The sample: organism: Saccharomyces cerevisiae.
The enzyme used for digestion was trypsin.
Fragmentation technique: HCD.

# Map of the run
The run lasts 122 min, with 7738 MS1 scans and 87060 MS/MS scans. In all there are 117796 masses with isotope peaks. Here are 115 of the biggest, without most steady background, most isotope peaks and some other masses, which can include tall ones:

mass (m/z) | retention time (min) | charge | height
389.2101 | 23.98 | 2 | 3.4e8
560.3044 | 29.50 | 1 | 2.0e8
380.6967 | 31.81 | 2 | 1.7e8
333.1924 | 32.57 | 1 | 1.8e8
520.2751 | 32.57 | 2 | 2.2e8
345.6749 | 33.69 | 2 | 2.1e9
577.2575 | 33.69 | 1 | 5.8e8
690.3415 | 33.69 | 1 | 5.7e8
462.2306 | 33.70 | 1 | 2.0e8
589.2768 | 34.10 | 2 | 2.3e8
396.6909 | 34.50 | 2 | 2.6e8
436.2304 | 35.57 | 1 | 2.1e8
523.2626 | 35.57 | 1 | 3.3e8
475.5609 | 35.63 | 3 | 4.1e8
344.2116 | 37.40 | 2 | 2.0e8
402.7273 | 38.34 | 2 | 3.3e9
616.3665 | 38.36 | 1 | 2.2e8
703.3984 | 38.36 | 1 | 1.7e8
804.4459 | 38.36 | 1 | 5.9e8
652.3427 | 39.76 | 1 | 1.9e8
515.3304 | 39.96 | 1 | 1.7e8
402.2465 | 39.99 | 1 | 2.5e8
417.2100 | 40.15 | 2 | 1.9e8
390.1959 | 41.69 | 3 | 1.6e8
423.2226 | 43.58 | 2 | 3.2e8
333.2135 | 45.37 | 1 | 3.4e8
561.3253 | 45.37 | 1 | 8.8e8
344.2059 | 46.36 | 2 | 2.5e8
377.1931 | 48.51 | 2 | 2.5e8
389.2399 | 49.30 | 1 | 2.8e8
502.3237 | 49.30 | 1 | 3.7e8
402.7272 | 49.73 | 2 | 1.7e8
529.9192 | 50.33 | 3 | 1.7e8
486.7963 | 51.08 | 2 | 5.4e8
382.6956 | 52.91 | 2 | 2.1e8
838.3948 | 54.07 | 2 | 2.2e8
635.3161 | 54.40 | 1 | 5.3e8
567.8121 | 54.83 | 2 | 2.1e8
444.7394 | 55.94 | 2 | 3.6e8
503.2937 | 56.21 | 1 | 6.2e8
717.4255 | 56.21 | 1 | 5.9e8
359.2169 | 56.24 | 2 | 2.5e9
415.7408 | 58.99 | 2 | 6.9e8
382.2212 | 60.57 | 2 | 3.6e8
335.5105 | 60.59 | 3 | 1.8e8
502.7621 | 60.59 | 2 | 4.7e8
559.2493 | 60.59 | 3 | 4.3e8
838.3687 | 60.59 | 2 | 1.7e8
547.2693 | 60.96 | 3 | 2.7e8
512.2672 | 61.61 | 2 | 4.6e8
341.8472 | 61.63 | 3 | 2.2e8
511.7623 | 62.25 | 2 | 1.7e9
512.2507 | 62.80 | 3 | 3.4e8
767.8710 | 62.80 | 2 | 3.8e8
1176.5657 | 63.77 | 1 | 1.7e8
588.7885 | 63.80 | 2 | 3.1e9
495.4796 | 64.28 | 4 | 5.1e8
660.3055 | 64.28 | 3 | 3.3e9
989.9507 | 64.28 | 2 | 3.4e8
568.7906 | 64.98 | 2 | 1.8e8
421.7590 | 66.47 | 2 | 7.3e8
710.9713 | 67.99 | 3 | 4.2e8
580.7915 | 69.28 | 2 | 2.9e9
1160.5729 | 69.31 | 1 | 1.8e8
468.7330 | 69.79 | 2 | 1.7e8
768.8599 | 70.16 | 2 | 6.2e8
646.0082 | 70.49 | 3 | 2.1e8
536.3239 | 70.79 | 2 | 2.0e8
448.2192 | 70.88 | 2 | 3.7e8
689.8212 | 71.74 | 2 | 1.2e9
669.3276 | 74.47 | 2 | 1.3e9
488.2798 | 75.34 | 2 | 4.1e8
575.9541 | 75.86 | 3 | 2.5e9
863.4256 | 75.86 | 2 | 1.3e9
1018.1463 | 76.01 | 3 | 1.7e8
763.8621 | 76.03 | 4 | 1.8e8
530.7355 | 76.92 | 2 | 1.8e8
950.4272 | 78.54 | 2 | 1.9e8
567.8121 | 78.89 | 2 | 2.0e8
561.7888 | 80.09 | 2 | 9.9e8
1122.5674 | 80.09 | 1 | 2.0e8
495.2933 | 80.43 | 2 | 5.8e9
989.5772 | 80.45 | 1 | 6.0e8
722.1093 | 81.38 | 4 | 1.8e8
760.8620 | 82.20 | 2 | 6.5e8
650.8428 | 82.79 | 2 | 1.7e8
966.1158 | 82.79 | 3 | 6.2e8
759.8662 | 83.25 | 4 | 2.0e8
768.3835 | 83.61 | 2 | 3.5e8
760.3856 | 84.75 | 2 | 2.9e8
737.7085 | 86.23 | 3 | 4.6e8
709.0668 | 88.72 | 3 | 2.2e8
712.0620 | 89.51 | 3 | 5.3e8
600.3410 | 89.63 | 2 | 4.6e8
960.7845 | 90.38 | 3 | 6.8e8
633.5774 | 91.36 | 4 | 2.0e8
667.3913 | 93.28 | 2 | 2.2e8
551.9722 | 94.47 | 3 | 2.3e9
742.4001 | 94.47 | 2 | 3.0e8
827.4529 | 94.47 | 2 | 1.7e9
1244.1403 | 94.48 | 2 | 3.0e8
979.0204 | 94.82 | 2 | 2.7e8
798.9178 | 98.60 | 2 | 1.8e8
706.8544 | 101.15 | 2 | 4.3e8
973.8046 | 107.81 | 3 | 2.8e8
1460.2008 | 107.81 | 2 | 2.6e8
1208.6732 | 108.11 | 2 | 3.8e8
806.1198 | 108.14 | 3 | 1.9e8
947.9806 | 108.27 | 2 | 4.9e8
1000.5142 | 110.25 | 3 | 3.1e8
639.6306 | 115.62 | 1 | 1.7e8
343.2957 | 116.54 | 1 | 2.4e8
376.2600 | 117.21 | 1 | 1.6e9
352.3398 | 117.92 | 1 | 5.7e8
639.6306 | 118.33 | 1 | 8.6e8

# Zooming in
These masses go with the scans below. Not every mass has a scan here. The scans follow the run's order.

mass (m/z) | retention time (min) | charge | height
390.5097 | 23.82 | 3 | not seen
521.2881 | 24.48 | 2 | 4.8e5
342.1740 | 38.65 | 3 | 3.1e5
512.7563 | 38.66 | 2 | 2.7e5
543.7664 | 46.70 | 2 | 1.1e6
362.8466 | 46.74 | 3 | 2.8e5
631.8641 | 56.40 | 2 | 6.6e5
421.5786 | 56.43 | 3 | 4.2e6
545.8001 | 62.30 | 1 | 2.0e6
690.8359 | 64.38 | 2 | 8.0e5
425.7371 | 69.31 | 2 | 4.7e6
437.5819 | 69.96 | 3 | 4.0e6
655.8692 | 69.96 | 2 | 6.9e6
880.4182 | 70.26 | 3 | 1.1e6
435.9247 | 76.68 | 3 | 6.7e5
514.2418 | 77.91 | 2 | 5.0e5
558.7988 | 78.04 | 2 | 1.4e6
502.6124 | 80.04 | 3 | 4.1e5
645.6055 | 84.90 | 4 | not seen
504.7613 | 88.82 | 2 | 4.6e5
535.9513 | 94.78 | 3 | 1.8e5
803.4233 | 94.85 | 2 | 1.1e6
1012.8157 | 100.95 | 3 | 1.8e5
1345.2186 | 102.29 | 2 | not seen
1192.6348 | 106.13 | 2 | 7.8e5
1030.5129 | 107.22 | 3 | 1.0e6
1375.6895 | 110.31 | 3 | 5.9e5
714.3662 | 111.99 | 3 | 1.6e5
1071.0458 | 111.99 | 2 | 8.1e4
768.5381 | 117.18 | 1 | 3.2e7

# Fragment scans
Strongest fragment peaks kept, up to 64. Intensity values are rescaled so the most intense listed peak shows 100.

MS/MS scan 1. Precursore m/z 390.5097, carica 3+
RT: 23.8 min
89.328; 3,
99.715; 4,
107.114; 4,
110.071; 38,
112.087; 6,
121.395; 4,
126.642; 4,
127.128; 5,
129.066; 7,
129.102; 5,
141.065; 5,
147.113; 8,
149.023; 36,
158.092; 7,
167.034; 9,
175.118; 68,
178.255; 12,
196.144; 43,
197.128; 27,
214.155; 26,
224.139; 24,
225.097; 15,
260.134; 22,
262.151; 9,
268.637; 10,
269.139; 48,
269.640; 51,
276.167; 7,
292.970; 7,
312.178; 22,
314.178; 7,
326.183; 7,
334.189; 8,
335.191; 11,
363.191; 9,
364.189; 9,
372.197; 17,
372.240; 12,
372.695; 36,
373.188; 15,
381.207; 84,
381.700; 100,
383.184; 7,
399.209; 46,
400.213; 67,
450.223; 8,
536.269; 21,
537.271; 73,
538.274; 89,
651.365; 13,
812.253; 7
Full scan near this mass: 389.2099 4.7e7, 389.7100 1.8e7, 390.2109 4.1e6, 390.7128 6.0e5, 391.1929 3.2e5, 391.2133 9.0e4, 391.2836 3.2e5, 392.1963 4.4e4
Hits: unassigned

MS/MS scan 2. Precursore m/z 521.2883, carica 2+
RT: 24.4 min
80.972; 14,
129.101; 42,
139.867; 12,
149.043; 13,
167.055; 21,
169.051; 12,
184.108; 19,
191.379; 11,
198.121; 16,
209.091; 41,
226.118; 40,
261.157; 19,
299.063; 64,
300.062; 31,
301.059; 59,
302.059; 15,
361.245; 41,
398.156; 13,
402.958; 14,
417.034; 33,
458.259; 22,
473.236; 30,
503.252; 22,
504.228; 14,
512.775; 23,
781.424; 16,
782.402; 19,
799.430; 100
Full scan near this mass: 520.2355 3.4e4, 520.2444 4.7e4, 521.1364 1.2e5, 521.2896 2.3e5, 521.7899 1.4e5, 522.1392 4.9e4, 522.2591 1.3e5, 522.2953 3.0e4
Hits:
1) NKPTKPDNK (90%)
Assigned peaks:
261.16 → y2
473.24 → y4
799.43 → y7
781.42 → b7
129.10 → y1-H2O
782.40 → y7-NH3
226.12 → b2-NH3
512.78 → precursor-NH3(2+)

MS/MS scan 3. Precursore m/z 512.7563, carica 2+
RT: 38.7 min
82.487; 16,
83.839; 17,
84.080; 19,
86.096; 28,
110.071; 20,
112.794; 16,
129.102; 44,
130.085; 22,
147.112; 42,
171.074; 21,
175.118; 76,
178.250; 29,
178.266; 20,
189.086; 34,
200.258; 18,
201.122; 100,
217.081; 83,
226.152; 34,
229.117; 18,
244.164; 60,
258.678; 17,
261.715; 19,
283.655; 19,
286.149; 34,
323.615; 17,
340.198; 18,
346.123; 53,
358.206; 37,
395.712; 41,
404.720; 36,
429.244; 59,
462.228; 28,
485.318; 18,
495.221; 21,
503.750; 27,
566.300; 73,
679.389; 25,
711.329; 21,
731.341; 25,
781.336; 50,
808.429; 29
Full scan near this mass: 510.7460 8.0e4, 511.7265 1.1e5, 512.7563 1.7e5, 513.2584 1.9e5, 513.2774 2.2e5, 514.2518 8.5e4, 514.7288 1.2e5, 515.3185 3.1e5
Hits:
1) TDELHANPK (99%)
Assigned peaks:
147.11 → y1
244.16 → y2
358.21 → y3
429.24 → y4
566.30 → y5
283.66 → y5(2+)
679.39 → y6
340.20 → y6(2+)
808.43 → y7
404.72 → y7(2+)
462.23 → y8(2+)
217.08 → b2
346.12 → b3
781.34 → b7
129.10 → y1-H2O
130.09 → y1-NH3
226.15 → y2-H2O
395.71 → y7-H2O(2+)
189.09 → a2
503.75 → precursor-H2O(2+)
495.22 → internal DELH
84.08 → imm. K-NH3
86.10 → imm. L/I
110.07 → imm. H

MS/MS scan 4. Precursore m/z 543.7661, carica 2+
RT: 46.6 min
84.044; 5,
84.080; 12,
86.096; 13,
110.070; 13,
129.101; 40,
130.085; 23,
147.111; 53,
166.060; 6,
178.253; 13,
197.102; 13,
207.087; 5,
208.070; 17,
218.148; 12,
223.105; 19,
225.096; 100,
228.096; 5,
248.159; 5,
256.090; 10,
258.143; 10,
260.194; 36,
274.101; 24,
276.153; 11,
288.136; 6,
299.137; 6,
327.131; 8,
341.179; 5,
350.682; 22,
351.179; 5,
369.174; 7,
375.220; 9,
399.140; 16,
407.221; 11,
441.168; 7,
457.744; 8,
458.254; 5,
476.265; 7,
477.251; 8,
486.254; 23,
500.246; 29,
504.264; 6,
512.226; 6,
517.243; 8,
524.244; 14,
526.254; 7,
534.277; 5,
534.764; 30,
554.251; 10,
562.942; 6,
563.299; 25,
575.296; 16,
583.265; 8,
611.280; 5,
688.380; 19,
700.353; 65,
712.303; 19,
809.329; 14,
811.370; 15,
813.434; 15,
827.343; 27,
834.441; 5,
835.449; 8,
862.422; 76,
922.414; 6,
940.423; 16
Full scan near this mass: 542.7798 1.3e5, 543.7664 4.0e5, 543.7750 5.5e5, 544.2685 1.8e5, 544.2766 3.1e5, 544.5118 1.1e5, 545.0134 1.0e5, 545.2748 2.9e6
Hits:
1) SHC[+71.0371]IAEVEK (90%)
Assigned peaks:
147.11 → y1
276.15 → y2
375.22 → y3
504.26 → y4
575.30 → y5
688.38 → y6
862.42 → y7
500.25 → y8(2+)
225.10 → b2
399.14 → b3
512.23 → b4
583.27 → b5
712.30 → b6
811.37 → b7
940.42 → b8
129.10 → y1-H2O
130.09 → y1-NH3
258.14 → y2-H2O
486.25 → y4-H2O
207.09 → b2-H2O
922.41 → b8-H2O
197.10 → a2
534.76 → precursor-H2O(2+)
288.14 → internal C[+71.0371]I
84.04 → imm. E-H2O
84.08 → imm. K-NH3
86.10 → imm. L/I
110.07 → imm. H
Another precursor seems to contribute: DGTIHSSELK, 2+, precursor 543.77. Ions: y2 260.19, b3 274.10, y4 476.27, b5 524.24, y5 563.30, y6 700.35, y7 813.43, b8 827.34

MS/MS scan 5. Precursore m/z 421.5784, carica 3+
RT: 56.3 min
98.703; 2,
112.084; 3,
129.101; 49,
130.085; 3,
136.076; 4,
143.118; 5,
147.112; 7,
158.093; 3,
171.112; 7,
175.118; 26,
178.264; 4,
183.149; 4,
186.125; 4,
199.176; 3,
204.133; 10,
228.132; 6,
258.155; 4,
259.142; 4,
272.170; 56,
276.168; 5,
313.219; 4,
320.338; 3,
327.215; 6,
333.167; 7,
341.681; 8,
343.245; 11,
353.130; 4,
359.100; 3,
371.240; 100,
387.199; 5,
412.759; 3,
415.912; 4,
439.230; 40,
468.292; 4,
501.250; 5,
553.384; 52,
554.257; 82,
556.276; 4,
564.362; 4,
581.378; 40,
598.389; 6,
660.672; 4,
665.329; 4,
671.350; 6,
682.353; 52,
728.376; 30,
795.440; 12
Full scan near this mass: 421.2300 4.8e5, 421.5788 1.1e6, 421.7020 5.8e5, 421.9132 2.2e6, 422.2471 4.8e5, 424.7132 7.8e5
Hits:
1) RTLPLKDYTR (99%)
Assigned peaks:
175.12 → y1
276.17 → y2
439.23 → y3
554.26 → y4
682.35 → y5
341.68 → y5(2+)
795.44 → y6
258.16 → b2
371.24 → b3
186.13 → b3(2+)
468.29 → b4
581.38 → b5
412.76 → b7(2+)
158.09 → y1-NH3
259.14 → y2-NH3
665.33 → y5-NH3
333.17 → y5-NH3(2+)
343.25 → a3
553.38 → a5
136.08 → imm. Y

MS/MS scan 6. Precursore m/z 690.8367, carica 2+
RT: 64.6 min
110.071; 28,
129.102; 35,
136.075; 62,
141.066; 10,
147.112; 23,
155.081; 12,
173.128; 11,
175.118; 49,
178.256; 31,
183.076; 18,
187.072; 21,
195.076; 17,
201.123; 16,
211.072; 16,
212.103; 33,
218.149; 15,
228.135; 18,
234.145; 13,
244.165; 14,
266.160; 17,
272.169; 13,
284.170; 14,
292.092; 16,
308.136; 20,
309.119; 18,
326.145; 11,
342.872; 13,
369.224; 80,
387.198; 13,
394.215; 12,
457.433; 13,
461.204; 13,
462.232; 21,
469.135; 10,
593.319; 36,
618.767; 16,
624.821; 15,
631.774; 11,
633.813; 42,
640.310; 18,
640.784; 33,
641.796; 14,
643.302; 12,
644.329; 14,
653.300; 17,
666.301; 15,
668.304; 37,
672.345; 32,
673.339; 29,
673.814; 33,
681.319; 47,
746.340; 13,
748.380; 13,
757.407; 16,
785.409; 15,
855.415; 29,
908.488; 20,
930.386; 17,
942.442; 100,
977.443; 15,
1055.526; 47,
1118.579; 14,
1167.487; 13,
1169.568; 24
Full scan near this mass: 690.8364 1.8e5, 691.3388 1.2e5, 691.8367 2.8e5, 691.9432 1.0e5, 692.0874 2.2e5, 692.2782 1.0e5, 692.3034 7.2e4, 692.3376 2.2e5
Hits:
1) NPNLSFDSHPPR (99%)
Assigned peaks:
175.12 → y1
272.17 → y2
369.22 → y3
593.32 → y5
855.42 → y7
942.44 → y8
1055.53 → y9
1169.57 → y10
633.81 → y11(2+)
212.10 → b2
326.15 → b3
195.08 → b2-NH3
308.14 → b3-H2O
309.12 → b3-NH3
462.23 → internal NLSF
110.07 → imm. H

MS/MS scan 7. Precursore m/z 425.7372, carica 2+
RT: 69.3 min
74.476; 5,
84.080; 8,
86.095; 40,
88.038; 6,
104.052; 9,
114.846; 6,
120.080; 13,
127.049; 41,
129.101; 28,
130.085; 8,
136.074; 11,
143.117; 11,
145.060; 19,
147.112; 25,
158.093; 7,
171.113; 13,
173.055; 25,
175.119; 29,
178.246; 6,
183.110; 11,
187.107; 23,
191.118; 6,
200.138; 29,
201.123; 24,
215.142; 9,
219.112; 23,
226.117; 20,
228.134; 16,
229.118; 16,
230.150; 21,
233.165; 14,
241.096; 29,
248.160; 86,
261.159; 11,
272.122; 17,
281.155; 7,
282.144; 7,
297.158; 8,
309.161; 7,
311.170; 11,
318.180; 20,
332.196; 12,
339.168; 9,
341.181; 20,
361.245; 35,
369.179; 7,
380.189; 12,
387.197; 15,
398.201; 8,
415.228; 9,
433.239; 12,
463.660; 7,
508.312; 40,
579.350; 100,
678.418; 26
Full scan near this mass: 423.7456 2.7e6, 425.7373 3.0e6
Hits:
1) GDVAFITK (99%)
Assigned peaks:
147.11 → y1
248.16 → y2
361.25 → y3
508.31 → y4
579.35 → y5
678.42 → y6
173.06 → b2
272.12 → b3
129.10 → y1-H2O
130.09 → y1-NH3
230.15 → y2-H2O
145.06 → a2
143.12 → internal VA-CO
171.11 → internal VA
191.12 → internal AF-CO
219.11 → internal AF
233.17 → internal FI-CO
261.16 → internal FI
318.18 → internal VAF
332.20 → internal AFI
84.08 → imm. K-NH3
86.10 → imm. L/I
88.04 → imm. D
120.08 → imm. F

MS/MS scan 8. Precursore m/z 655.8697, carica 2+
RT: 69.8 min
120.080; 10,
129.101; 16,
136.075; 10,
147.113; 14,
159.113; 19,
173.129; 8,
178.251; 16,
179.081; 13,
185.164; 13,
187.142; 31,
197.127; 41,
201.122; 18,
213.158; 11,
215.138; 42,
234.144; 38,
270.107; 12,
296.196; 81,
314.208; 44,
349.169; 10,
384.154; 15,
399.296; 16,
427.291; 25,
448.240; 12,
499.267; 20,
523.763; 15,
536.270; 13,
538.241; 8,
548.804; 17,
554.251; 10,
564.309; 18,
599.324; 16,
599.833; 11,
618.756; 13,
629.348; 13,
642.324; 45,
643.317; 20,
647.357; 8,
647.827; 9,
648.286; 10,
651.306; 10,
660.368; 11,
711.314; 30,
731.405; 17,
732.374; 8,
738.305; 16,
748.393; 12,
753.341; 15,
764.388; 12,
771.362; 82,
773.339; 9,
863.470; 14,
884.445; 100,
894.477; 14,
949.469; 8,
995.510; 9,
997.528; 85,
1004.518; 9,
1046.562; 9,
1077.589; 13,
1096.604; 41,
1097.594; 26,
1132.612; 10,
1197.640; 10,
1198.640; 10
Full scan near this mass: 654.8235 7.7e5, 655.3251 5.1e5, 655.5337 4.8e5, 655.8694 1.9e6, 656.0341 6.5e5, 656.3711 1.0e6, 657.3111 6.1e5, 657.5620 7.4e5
Hits:
1) ITVLIEGHVDSK (99%)
Assigned peaks:
147.11 → y1
234.14 → y2
349.17 → y3
448.24 → y4
642.32 → y6
771.36 → y7
884.45 → y8
997.53 → y9
499.27 → y9(2+)
1096.60 → y10
548.80 → y10(2+)
1197.64 → y11
599.32 → y11(2+)
215.14 → b2
314.21 → b3
427.29 → b4
1077.59 → b10
129.10 → y1-H2O
753.34 → y7-H2O
197.13 → b2-H2O
296.20 → b3-H2O
187.14 → a2
399.30 → a4
647.36 → precursor-NH3(2+)
173.13 → internal TV-CO
185.16 → internal VL-CO
201.12 → internal TV
213.16 → internal VL
1198.64 → y11 13C

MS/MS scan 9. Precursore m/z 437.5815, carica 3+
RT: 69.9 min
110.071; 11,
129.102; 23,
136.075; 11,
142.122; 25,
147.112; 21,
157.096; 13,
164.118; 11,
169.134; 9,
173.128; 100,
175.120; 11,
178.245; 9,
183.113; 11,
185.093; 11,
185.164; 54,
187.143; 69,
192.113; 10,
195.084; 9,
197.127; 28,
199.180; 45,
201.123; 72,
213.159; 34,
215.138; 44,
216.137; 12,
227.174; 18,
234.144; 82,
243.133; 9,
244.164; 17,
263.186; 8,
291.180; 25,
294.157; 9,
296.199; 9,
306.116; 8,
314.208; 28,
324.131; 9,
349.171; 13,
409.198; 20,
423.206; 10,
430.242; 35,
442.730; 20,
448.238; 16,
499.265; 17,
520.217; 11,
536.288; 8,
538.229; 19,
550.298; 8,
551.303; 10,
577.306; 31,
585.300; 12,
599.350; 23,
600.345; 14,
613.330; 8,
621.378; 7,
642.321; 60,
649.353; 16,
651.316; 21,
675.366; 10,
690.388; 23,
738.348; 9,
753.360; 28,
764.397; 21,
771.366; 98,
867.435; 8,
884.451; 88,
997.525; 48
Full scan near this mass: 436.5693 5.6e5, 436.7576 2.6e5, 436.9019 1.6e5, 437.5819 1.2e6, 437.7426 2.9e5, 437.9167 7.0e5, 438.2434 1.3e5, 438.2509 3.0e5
The same neutral mass as scan 8, in a different charge state and at about the same time. The peaks in common include scan 8's y2, y3, y4, y6, y7, y8, y9 and y9(2+).
Hits:
1) ITVLIEGHVDSK (99%)
Assigned peaks:
147.11 → y1
234.14 → y2
349.17 → y3
448.24 → y4
585.30 → y5
642.32 → y6
771.37 → y7
884.45 → y8
442.73 → y8(2+)
997.53 → y9
499.27 → y9(2+)
215.14 → b2
314.21 → b3
129.10 → y1-H2O
216.14 → y2-H2O
753.36 → y7-H2O
867.44 → y8-NH3
197.13 → b2-H2O
296.20 → b3-H2O
187.14 → a2
173.13 → internal TV-CO
183.11 → internal TV-H2O
185.16 → internal VL-CO
199.18 → internal LI-CO
201.12 → internal TV
213.16 → internal VL
227.17 → internal LI
243.13 → internal IE
294.16 → internal GHV
324.13 → internal EGH
110.07 → imm. H

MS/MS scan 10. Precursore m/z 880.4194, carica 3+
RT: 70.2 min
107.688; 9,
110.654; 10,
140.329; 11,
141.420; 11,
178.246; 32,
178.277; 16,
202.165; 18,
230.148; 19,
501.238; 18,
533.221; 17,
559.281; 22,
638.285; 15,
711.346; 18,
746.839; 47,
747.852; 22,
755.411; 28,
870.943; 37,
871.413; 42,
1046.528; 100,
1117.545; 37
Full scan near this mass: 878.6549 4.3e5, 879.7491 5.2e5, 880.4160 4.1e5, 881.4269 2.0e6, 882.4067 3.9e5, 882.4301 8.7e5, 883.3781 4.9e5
Hits: unknown

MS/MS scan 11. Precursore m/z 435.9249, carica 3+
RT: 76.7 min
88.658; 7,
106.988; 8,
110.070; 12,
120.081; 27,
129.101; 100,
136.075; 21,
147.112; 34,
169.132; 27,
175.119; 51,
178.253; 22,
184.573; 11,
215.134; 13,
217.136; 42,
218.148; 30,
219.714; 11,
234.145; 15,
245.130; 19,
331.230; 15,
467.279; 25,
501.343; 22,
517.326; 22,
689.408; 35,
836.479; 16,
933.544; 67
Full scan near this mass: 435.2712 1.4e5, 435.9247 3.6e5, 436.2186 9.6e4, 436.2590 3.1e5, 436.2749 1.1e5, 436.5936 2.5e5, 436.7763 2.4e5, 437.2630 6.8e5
Hits:
1) IMKPFSTAVLAK (99%)
Assigned peaks:
147.11 → y1
218.15 → y2
331.23 → y3
501.34 → y5
689.41 → y7
836.48 → y8
933.54 → y9
467.28 → y9(2+)
245.13 → b2
129.10 → y1-H2O
217.14 → a2
120.08 → imm. F

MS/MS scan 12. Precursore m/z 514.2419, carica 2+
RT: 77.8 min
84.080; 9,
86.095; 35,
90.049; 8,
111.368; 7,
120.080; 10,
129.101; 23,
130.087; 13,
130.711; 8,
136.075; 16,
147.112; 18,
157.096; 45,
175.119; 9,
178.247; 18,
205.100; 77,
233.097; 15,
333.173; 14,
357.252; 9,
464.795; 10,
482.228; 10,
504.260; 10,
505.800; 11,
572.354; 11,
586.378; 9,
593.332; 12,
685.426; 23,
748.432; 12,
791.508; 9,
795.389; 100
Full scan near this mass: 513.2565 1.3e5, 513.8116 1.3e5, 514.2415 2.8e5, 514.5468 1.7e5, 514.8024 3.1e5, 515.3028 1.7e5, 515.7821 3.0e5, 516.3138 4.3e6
Hits:
1) TMSDFLGEK (95%)
Assigned peaks:
147.11 → y1
333.17 → y3
593.33 → y5
795.39 → y7
233.10 → b2
129.10 → y1-H2O
130.09 → y1-NH3
205.10 → a2
84.08 → imm. K-NH3
86.10 → imm. L/I
120.08 → imm. F

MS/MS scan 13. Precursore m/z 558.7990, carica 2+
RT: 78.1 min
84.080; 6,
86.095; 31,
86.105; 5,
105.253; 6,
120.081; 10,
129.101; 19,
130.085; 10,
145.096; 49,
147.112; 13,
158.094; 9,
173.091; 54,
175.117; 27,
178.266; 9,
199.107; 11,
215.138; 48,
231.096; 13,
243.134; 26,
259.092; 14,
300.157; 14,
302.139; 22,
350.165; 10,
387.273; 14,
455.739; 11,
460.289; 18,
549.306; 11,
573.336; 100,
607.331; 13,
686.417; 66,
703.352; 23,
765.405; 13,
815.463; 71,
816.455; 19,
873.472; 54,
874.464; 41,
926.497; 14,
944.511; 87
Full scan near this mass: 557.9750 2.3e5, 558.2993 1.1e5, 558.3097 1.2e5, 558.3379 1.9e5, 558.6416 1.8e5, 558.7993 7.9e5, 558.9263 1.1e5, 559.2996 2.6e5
Hits:
1) TAEELGELVR (99%)
Assigned peaks:
175.12 → y1
387.27 → y3
573.34 → y5
686.42 → y6
815.46 → y7
944.51 → y8
173.09 → b2
302.14 → b3
158.09 → y1-NH3
926.50 → y8-H2O
145.10 → a2
215.14 → internal EL-CO
231.10 → internal EE-CO
243.13 → internal EL
259.09 → internal EE
300.16 → internal ELG
86.10 → imm. L/I

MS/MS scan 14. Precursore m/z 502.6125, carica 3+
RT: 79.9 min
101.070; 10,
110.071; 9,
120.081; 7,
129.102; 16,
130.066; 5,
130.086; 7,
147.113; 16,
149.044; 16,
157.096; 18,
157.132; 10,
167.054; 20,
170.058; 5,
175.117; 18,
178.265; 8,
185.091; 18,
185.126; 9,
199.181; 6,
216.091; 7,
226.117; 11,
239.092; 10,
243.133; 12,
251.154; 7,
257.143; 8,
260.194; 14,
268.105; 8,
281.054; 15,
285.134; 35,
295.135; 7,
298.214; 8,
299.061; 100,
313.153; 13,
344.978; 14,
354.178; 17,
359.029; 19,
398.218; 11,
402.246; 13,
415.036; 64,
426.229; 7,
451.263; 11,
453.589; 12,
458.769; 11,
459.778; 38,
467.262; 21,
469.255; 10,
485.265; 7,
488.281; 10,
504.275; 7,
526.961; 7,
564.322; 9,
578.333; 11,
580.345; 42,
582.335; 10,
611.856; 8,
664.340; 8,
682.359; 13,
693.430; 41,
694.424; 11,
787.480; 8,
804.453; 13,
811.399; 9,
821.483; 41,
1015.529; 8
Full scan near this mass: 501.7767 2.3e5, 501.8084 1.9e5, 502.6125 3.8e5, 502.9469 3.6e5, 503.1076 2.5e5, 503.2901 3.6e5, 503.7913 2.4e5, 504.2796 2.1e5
Hits:
1) FHLAILEGHNINK (99%)
Assigned peaks:
147.11 → y1
488.28 → y4
682.36 → y6
811.40 → y7
453.59 → y12(3+)
285.13 → b2
398.22 → b3
469.26 → b4
582.34 → b5
129.10 → y1-H2O
130.09 → y1-NH3
564.32 → b5-H2O
257.14 → a2
110.07 → imm. H
120.08 → imm. F

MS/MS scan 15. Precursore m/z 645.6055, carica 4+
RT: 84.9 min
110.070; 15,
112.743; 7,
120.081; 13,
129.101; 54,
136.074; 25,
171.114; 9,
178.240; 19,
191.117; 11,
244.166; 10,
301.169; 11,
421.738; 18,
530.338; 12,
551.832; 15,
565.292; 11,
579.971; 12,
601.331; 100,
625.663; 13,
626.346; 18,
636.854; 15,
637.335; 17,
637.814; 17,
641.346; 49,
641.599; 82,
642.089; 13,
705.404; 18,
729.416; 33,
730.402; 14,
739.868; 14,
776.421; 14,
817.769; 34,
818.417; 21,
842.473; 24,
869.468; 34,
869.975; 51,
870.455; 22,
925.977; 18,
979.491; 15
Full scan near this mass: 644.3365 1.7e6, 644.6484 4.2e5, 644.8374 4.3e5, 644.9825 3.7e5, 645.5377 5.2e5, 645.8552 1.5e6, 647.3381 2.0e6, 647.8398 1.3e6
Hits:
1) KGSYVGIHSTGFKDFLLKPELSR (90%)
Assigned peaks:
601.33 → y5
301.17 → y5(2+)
729.42 → y6
551.83 → y9(2+)
625.66 → y16(3+)
817.77 → y22(3+)
705.40 → b7
421.74 → b8(2+)
869.47 → b16(2+)
579.97 → b16(3+)
925.98 → b17(2+)
641.35 → precursor-NH3(4+)
171.11 → internal GI
110.07 → imm. H
120.08 → imm. F
136.07 → imm. Y
641.60 → precursor-NH3(4+) 13C
869.98 → b16(2+) 13C

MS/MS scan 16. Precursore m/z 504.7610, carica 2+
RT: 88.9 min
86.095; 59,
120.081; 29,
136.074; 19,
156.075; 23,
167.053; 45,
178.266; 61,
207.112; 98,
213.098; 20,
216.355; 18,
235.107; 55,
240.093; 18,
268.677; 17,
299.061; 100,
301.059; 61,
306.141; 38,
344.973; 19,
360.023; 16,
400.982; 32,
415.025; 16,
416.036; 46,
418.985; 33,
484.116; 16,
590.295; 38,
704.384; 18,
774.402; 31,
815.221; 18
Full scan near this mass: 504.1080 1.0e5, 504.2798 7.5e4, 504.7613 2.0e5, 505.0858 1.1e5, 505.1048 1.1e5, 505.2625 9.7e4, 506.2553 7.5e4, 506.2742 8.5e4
Hits:
1) SFAIYTLGH (99%)
Assigned peaks:
156.08 → y1
213.10 → y2
590.30 → y5
774.40 → y7
235.11 → b2
306.14 → b3
207.11 → a2
86.10 → imm. L/I
120.08 → imm. F
136.07 → imm. Y

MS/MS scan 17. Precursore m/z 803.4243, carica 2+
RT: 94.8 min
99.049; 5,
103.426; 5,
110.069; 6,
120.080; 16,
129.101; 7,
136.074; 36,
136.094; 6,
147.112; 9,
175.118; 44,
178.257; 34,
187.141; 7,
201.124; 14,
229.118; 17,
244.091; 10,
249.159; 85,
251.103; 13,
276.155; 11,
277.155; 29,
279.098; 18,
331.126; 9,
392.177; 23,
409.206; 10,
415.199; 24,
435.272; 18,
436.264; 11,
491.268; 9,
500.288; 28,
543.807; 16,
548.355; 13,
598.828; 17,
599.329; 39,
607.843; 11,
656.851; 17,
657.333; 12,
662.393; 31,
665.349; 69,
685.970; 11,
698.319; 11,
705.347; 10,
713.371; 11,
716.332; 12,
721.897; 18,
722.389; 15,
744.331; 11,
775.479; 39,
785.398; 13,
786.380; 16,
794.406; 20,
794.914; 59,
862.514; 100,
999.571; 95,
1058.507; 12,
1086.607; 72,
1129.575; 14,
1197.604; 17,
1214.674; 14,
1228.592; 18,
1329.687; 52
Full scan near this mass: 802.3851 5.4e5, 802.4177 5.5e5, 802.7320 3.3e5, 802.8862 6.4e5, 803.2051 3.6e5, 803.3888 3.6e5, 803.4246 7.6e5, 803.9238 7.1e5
Hits:
1) YIDQSHSLNLFLR (99%)
Assigned peaks:
175.12 → y1
435.27 → y3
548.36 → y4
662.39 → y5
775.48 → y6
862.51 → y7
999.57 → y8
500.29 → y8(2+)
1086.61 → y9
543.81 → y9(2+)
1214.67 → y10
607.84 → y10(2+)
1329.69 → y11
665.35 → y11(2+)
721.90 → y12(2+)
277.16 → b2
392.18 → b3
744.33 → b6
1058.51 → b9
598.83 → y10-H2O(2+)
599.33 → y10-NH3(2+)
713.37 → y12-NH3(2+)
249.16 → a2
716.33 → a6
794.41 → precursor-H2O(2+)
794.91 → precursor-NH3(2+)
201.12 → internal SL
229.12 → internal ID
244.09 → internal DQ
331.13 → internal DQS
110.07 → imm. H
120.08 → imm. F
136.07 → imm. Y

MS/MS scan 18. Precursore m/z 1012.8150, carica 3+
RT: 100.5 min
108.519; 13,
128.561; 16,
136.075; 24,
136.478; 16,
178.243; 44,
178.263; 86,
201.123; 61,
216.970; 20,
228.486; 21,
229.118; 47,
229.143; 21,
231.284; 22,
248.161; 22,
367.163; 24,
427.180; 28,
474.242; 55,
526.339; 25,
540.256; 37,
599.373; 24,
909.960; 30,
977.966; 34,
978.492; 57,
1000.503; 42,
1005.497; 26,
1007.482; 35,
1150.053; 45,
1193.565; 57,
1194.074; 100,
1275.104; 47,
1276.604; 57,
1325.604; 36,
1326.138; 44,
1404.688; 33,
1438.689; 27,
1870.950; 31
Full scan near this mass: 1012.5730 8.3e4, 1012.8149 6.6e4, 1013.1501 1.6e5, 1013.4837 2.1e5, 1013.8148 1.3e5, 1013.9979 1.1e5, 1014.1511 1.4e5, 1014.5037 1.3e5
Hits:
1) DLGTTYSC[+71.0371]VAHFANDRVDIIANDQGNR (90%)
Assigned peaks:
474.24 → y4
1000.50 → y9
977.97 → y17(2+)
1150.05 → y20(2+)
1193.57 → y21(2+)
1275.10 → y22(2+)
1325.60 → y23(2+)
1404.69 → y25(2+)
229.12 → b2
201.12 → a2
136.08 → imm. Y
1194.07 → y21(2+) 13C

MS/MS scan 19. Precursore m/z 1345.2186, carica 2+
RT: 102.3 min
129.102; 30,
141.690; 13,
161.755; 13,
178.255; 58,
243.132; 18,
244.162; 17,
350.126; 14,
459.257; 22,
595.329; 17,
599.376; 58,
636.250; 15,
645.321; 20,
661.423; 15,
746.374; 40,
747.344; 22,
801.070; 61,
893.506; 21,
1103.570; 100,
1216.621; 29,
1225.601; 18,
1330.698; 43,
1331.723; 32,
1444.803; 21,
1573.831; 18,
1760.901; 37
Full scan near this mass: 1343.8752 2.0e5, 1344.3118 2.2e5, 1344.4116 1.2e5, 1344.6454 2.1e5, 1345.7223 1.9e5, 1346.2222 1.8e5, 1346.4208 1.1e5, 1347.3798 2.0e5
Hits:
1) AKIELSSTVSTEINLPFITADASGPK (90%)
Assigned peaks:
244.16 → y2
459.26 → y5
645.32 → y7
746.37 → y8
1103.57 → y11
1330.70 → y13
1760.90 → y17
129.10 → y1-H2O

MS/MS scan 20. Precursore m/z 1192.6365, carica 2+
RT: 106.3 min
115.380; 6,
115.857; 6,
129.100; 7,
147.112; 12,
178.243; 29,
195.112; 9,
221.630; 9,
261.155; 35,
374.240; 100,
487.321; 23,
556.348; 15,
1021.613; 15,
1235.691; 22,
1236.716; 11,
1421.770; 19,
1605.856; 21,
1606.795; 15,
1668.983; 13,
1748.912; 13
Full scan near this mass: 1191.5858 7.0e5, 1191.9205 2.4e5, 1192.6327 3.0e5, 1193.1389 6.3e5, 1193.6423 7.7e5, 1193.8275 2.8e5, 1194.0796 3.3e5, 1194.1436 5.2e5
Hits: none found

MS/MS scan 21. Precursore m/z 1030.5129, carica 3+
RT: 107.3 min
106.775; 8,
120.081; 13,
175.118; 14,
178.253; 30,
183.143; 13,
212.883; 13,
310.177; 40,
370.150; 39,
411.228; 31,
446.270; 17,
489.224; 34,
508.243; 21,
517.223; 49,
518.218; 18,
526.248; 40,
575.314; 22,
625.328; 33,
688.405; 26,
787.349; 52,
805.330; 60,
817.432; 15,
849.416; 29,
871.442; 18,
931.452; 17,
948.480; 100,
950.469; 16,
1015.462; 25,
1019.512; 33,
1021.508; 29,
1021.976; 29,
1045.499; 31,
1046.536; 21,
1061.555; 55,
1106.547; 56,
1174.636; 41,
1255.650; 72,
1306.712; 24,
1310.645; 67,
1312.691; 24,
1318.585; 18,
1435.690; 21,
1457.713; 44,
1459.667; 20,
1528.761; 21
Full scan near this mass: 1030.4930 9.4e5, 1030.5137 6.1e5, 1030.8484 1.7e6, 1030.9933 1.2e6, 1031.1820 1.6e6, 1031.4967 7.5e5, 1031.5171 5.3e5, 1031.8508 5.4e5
Hits:
1) ASHPELDVVLIQGDSAFGFSAMEIETAVR (99%)
Assigned peaks:
175.12 → y1
446.27 → y4
575.31 → y5
688.41 → y6
817.43 → y7
1019.51 → y9
1106.55 → y10
1310.65 → y12
1457.71 → y13
1528.76 → y14
849.42 → b8
948.48 → b9
1061.56 → b10
1174.64 → b11
931.45 → y8-NH3
120.08 → imm. F

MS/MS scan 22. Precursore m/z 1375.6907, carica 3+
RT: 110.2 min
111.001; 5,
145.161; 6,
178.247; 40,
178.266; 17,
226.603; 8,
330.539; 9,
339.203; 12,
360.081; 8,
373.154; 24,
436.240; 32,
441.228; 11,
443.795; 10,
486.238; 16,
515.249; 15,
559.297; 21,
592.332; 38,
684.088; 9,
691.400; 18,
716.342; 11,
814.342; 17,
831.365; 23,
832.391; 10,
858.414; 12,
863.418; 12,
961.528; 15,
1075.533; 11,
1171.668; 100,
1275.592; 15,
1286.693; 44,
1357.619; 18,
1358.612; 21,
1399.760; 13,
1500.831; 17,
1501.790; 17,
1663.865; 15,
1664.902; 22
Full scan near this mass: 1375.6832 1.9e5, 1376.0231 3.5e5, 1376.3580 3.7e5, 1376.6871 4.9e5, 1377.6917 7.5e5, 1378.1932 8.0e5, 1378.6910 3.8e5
Hits:
1) DTLNAMNAPLQGYPTELFPM[+15.9949]QLYTLDPLGNVVGVTSTK (90%)
Assigned peaks:
436.24 → y4
592.33 → y6
691.40 → y7
961.53 → y10
1171.67 → y12
1286.69 → y13
1399.76 → y14
1500.83 → y15
1663.87 → y16
515.25 → b5
831.37 → b8
814.34 → b8-NH3
339.20 → internal PLQ
373.15 → internal PM[+15.9949]Q
486.24 → internal PM[+15.9949]QL

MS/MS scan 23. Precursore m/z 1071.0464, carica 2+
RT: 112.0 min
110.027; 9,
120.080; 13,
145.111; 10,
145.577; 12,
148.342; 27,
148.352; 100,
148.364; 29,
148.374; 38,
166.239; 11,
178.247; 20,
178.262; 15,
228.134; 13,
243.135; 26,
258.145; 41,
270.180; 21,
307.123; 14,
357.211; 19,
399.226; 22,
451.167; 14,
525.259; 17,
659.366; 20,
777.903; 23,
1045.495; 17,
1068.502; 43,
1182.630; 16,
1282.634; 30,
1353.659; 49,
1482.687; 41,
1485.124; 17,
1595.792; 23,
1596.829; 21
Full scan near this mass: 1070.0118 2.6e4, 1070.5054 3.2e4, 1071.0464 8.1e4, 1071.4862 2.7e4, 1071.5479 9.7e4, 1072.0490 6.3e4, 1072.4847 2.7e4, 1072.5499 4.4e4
Hits:
1) GVIEFLEATLGFEAEEMKK (90%)
Assigned peaks:
1068.50 → y9
1282.63 → y11
1353.66 → y12
1482.69 → y13
1595.79 → y14
270.18 → b3
399.23 → b4
659.37 → b6
120.08 → imm. F

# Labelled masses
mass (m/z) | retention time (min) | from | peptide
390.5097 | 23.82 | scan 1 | unassigned
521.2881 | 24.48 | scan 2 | NKPTKPDNK
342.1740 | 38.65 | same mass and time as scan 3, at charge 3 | TDELHANPK
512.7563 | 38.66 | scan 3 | TDELHANPK
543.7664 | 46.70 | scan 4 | SHC[+71.0371]IAEVEK
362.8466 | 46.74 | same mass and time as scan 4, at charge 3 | SHC[+71.0371]IAEVEK
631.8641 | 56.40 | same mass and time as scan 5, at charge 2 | RTLPLKDYTR
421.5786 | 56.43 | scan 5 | RTLPLKDYTR
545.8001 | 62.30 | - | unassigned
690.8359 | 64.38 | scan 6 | NPNLSFDSHPPR
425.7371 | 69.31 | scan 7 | GDVAFITK
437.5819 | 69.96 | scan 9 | ITVLIEGHVDSK
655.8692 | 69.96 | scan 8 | ITVLIEGHVDSK
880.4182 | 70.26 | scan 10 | unassigned
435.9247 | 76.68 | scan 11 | IMKPFSTAVLAK
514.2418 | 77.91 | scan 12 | TMSDFLGEK
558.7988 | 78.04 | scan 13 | TAEELGELVR
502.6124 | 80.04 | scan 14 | FHLAILEGHNINK
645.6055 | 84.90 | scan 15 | KGSYVGIHSTGFKDFLLKPELSR
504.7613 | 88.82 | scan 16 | SFAIYTLGH
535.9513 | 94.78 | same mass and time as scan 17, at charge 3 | YIDQSHSLNLFLR
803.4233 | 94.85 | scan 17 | YIDQSHSLNLFLR
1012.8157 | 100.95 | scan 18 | DLGTTYSC[+71.0371]VAHFANDRVDIIANDQGNR
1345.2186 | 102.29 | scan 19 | AKIELSSTVSTEINLPFITADASGPK
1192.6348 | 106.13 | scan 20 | unassigned
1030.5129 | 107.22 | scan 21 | ASHPELDVVLIQGDSAFGFSAMEIETAVR
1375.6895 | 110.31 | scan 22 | DTLNAMNAPLQGYPTELFPM[+15.9949]QLYTLDPLGNVVGVTSTK
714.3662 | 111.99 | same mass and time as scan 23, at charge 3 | GVIEFLEATLGFEAEEMKK
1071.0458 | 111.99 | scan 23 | GVIEFLEATLGFEAEEMKK
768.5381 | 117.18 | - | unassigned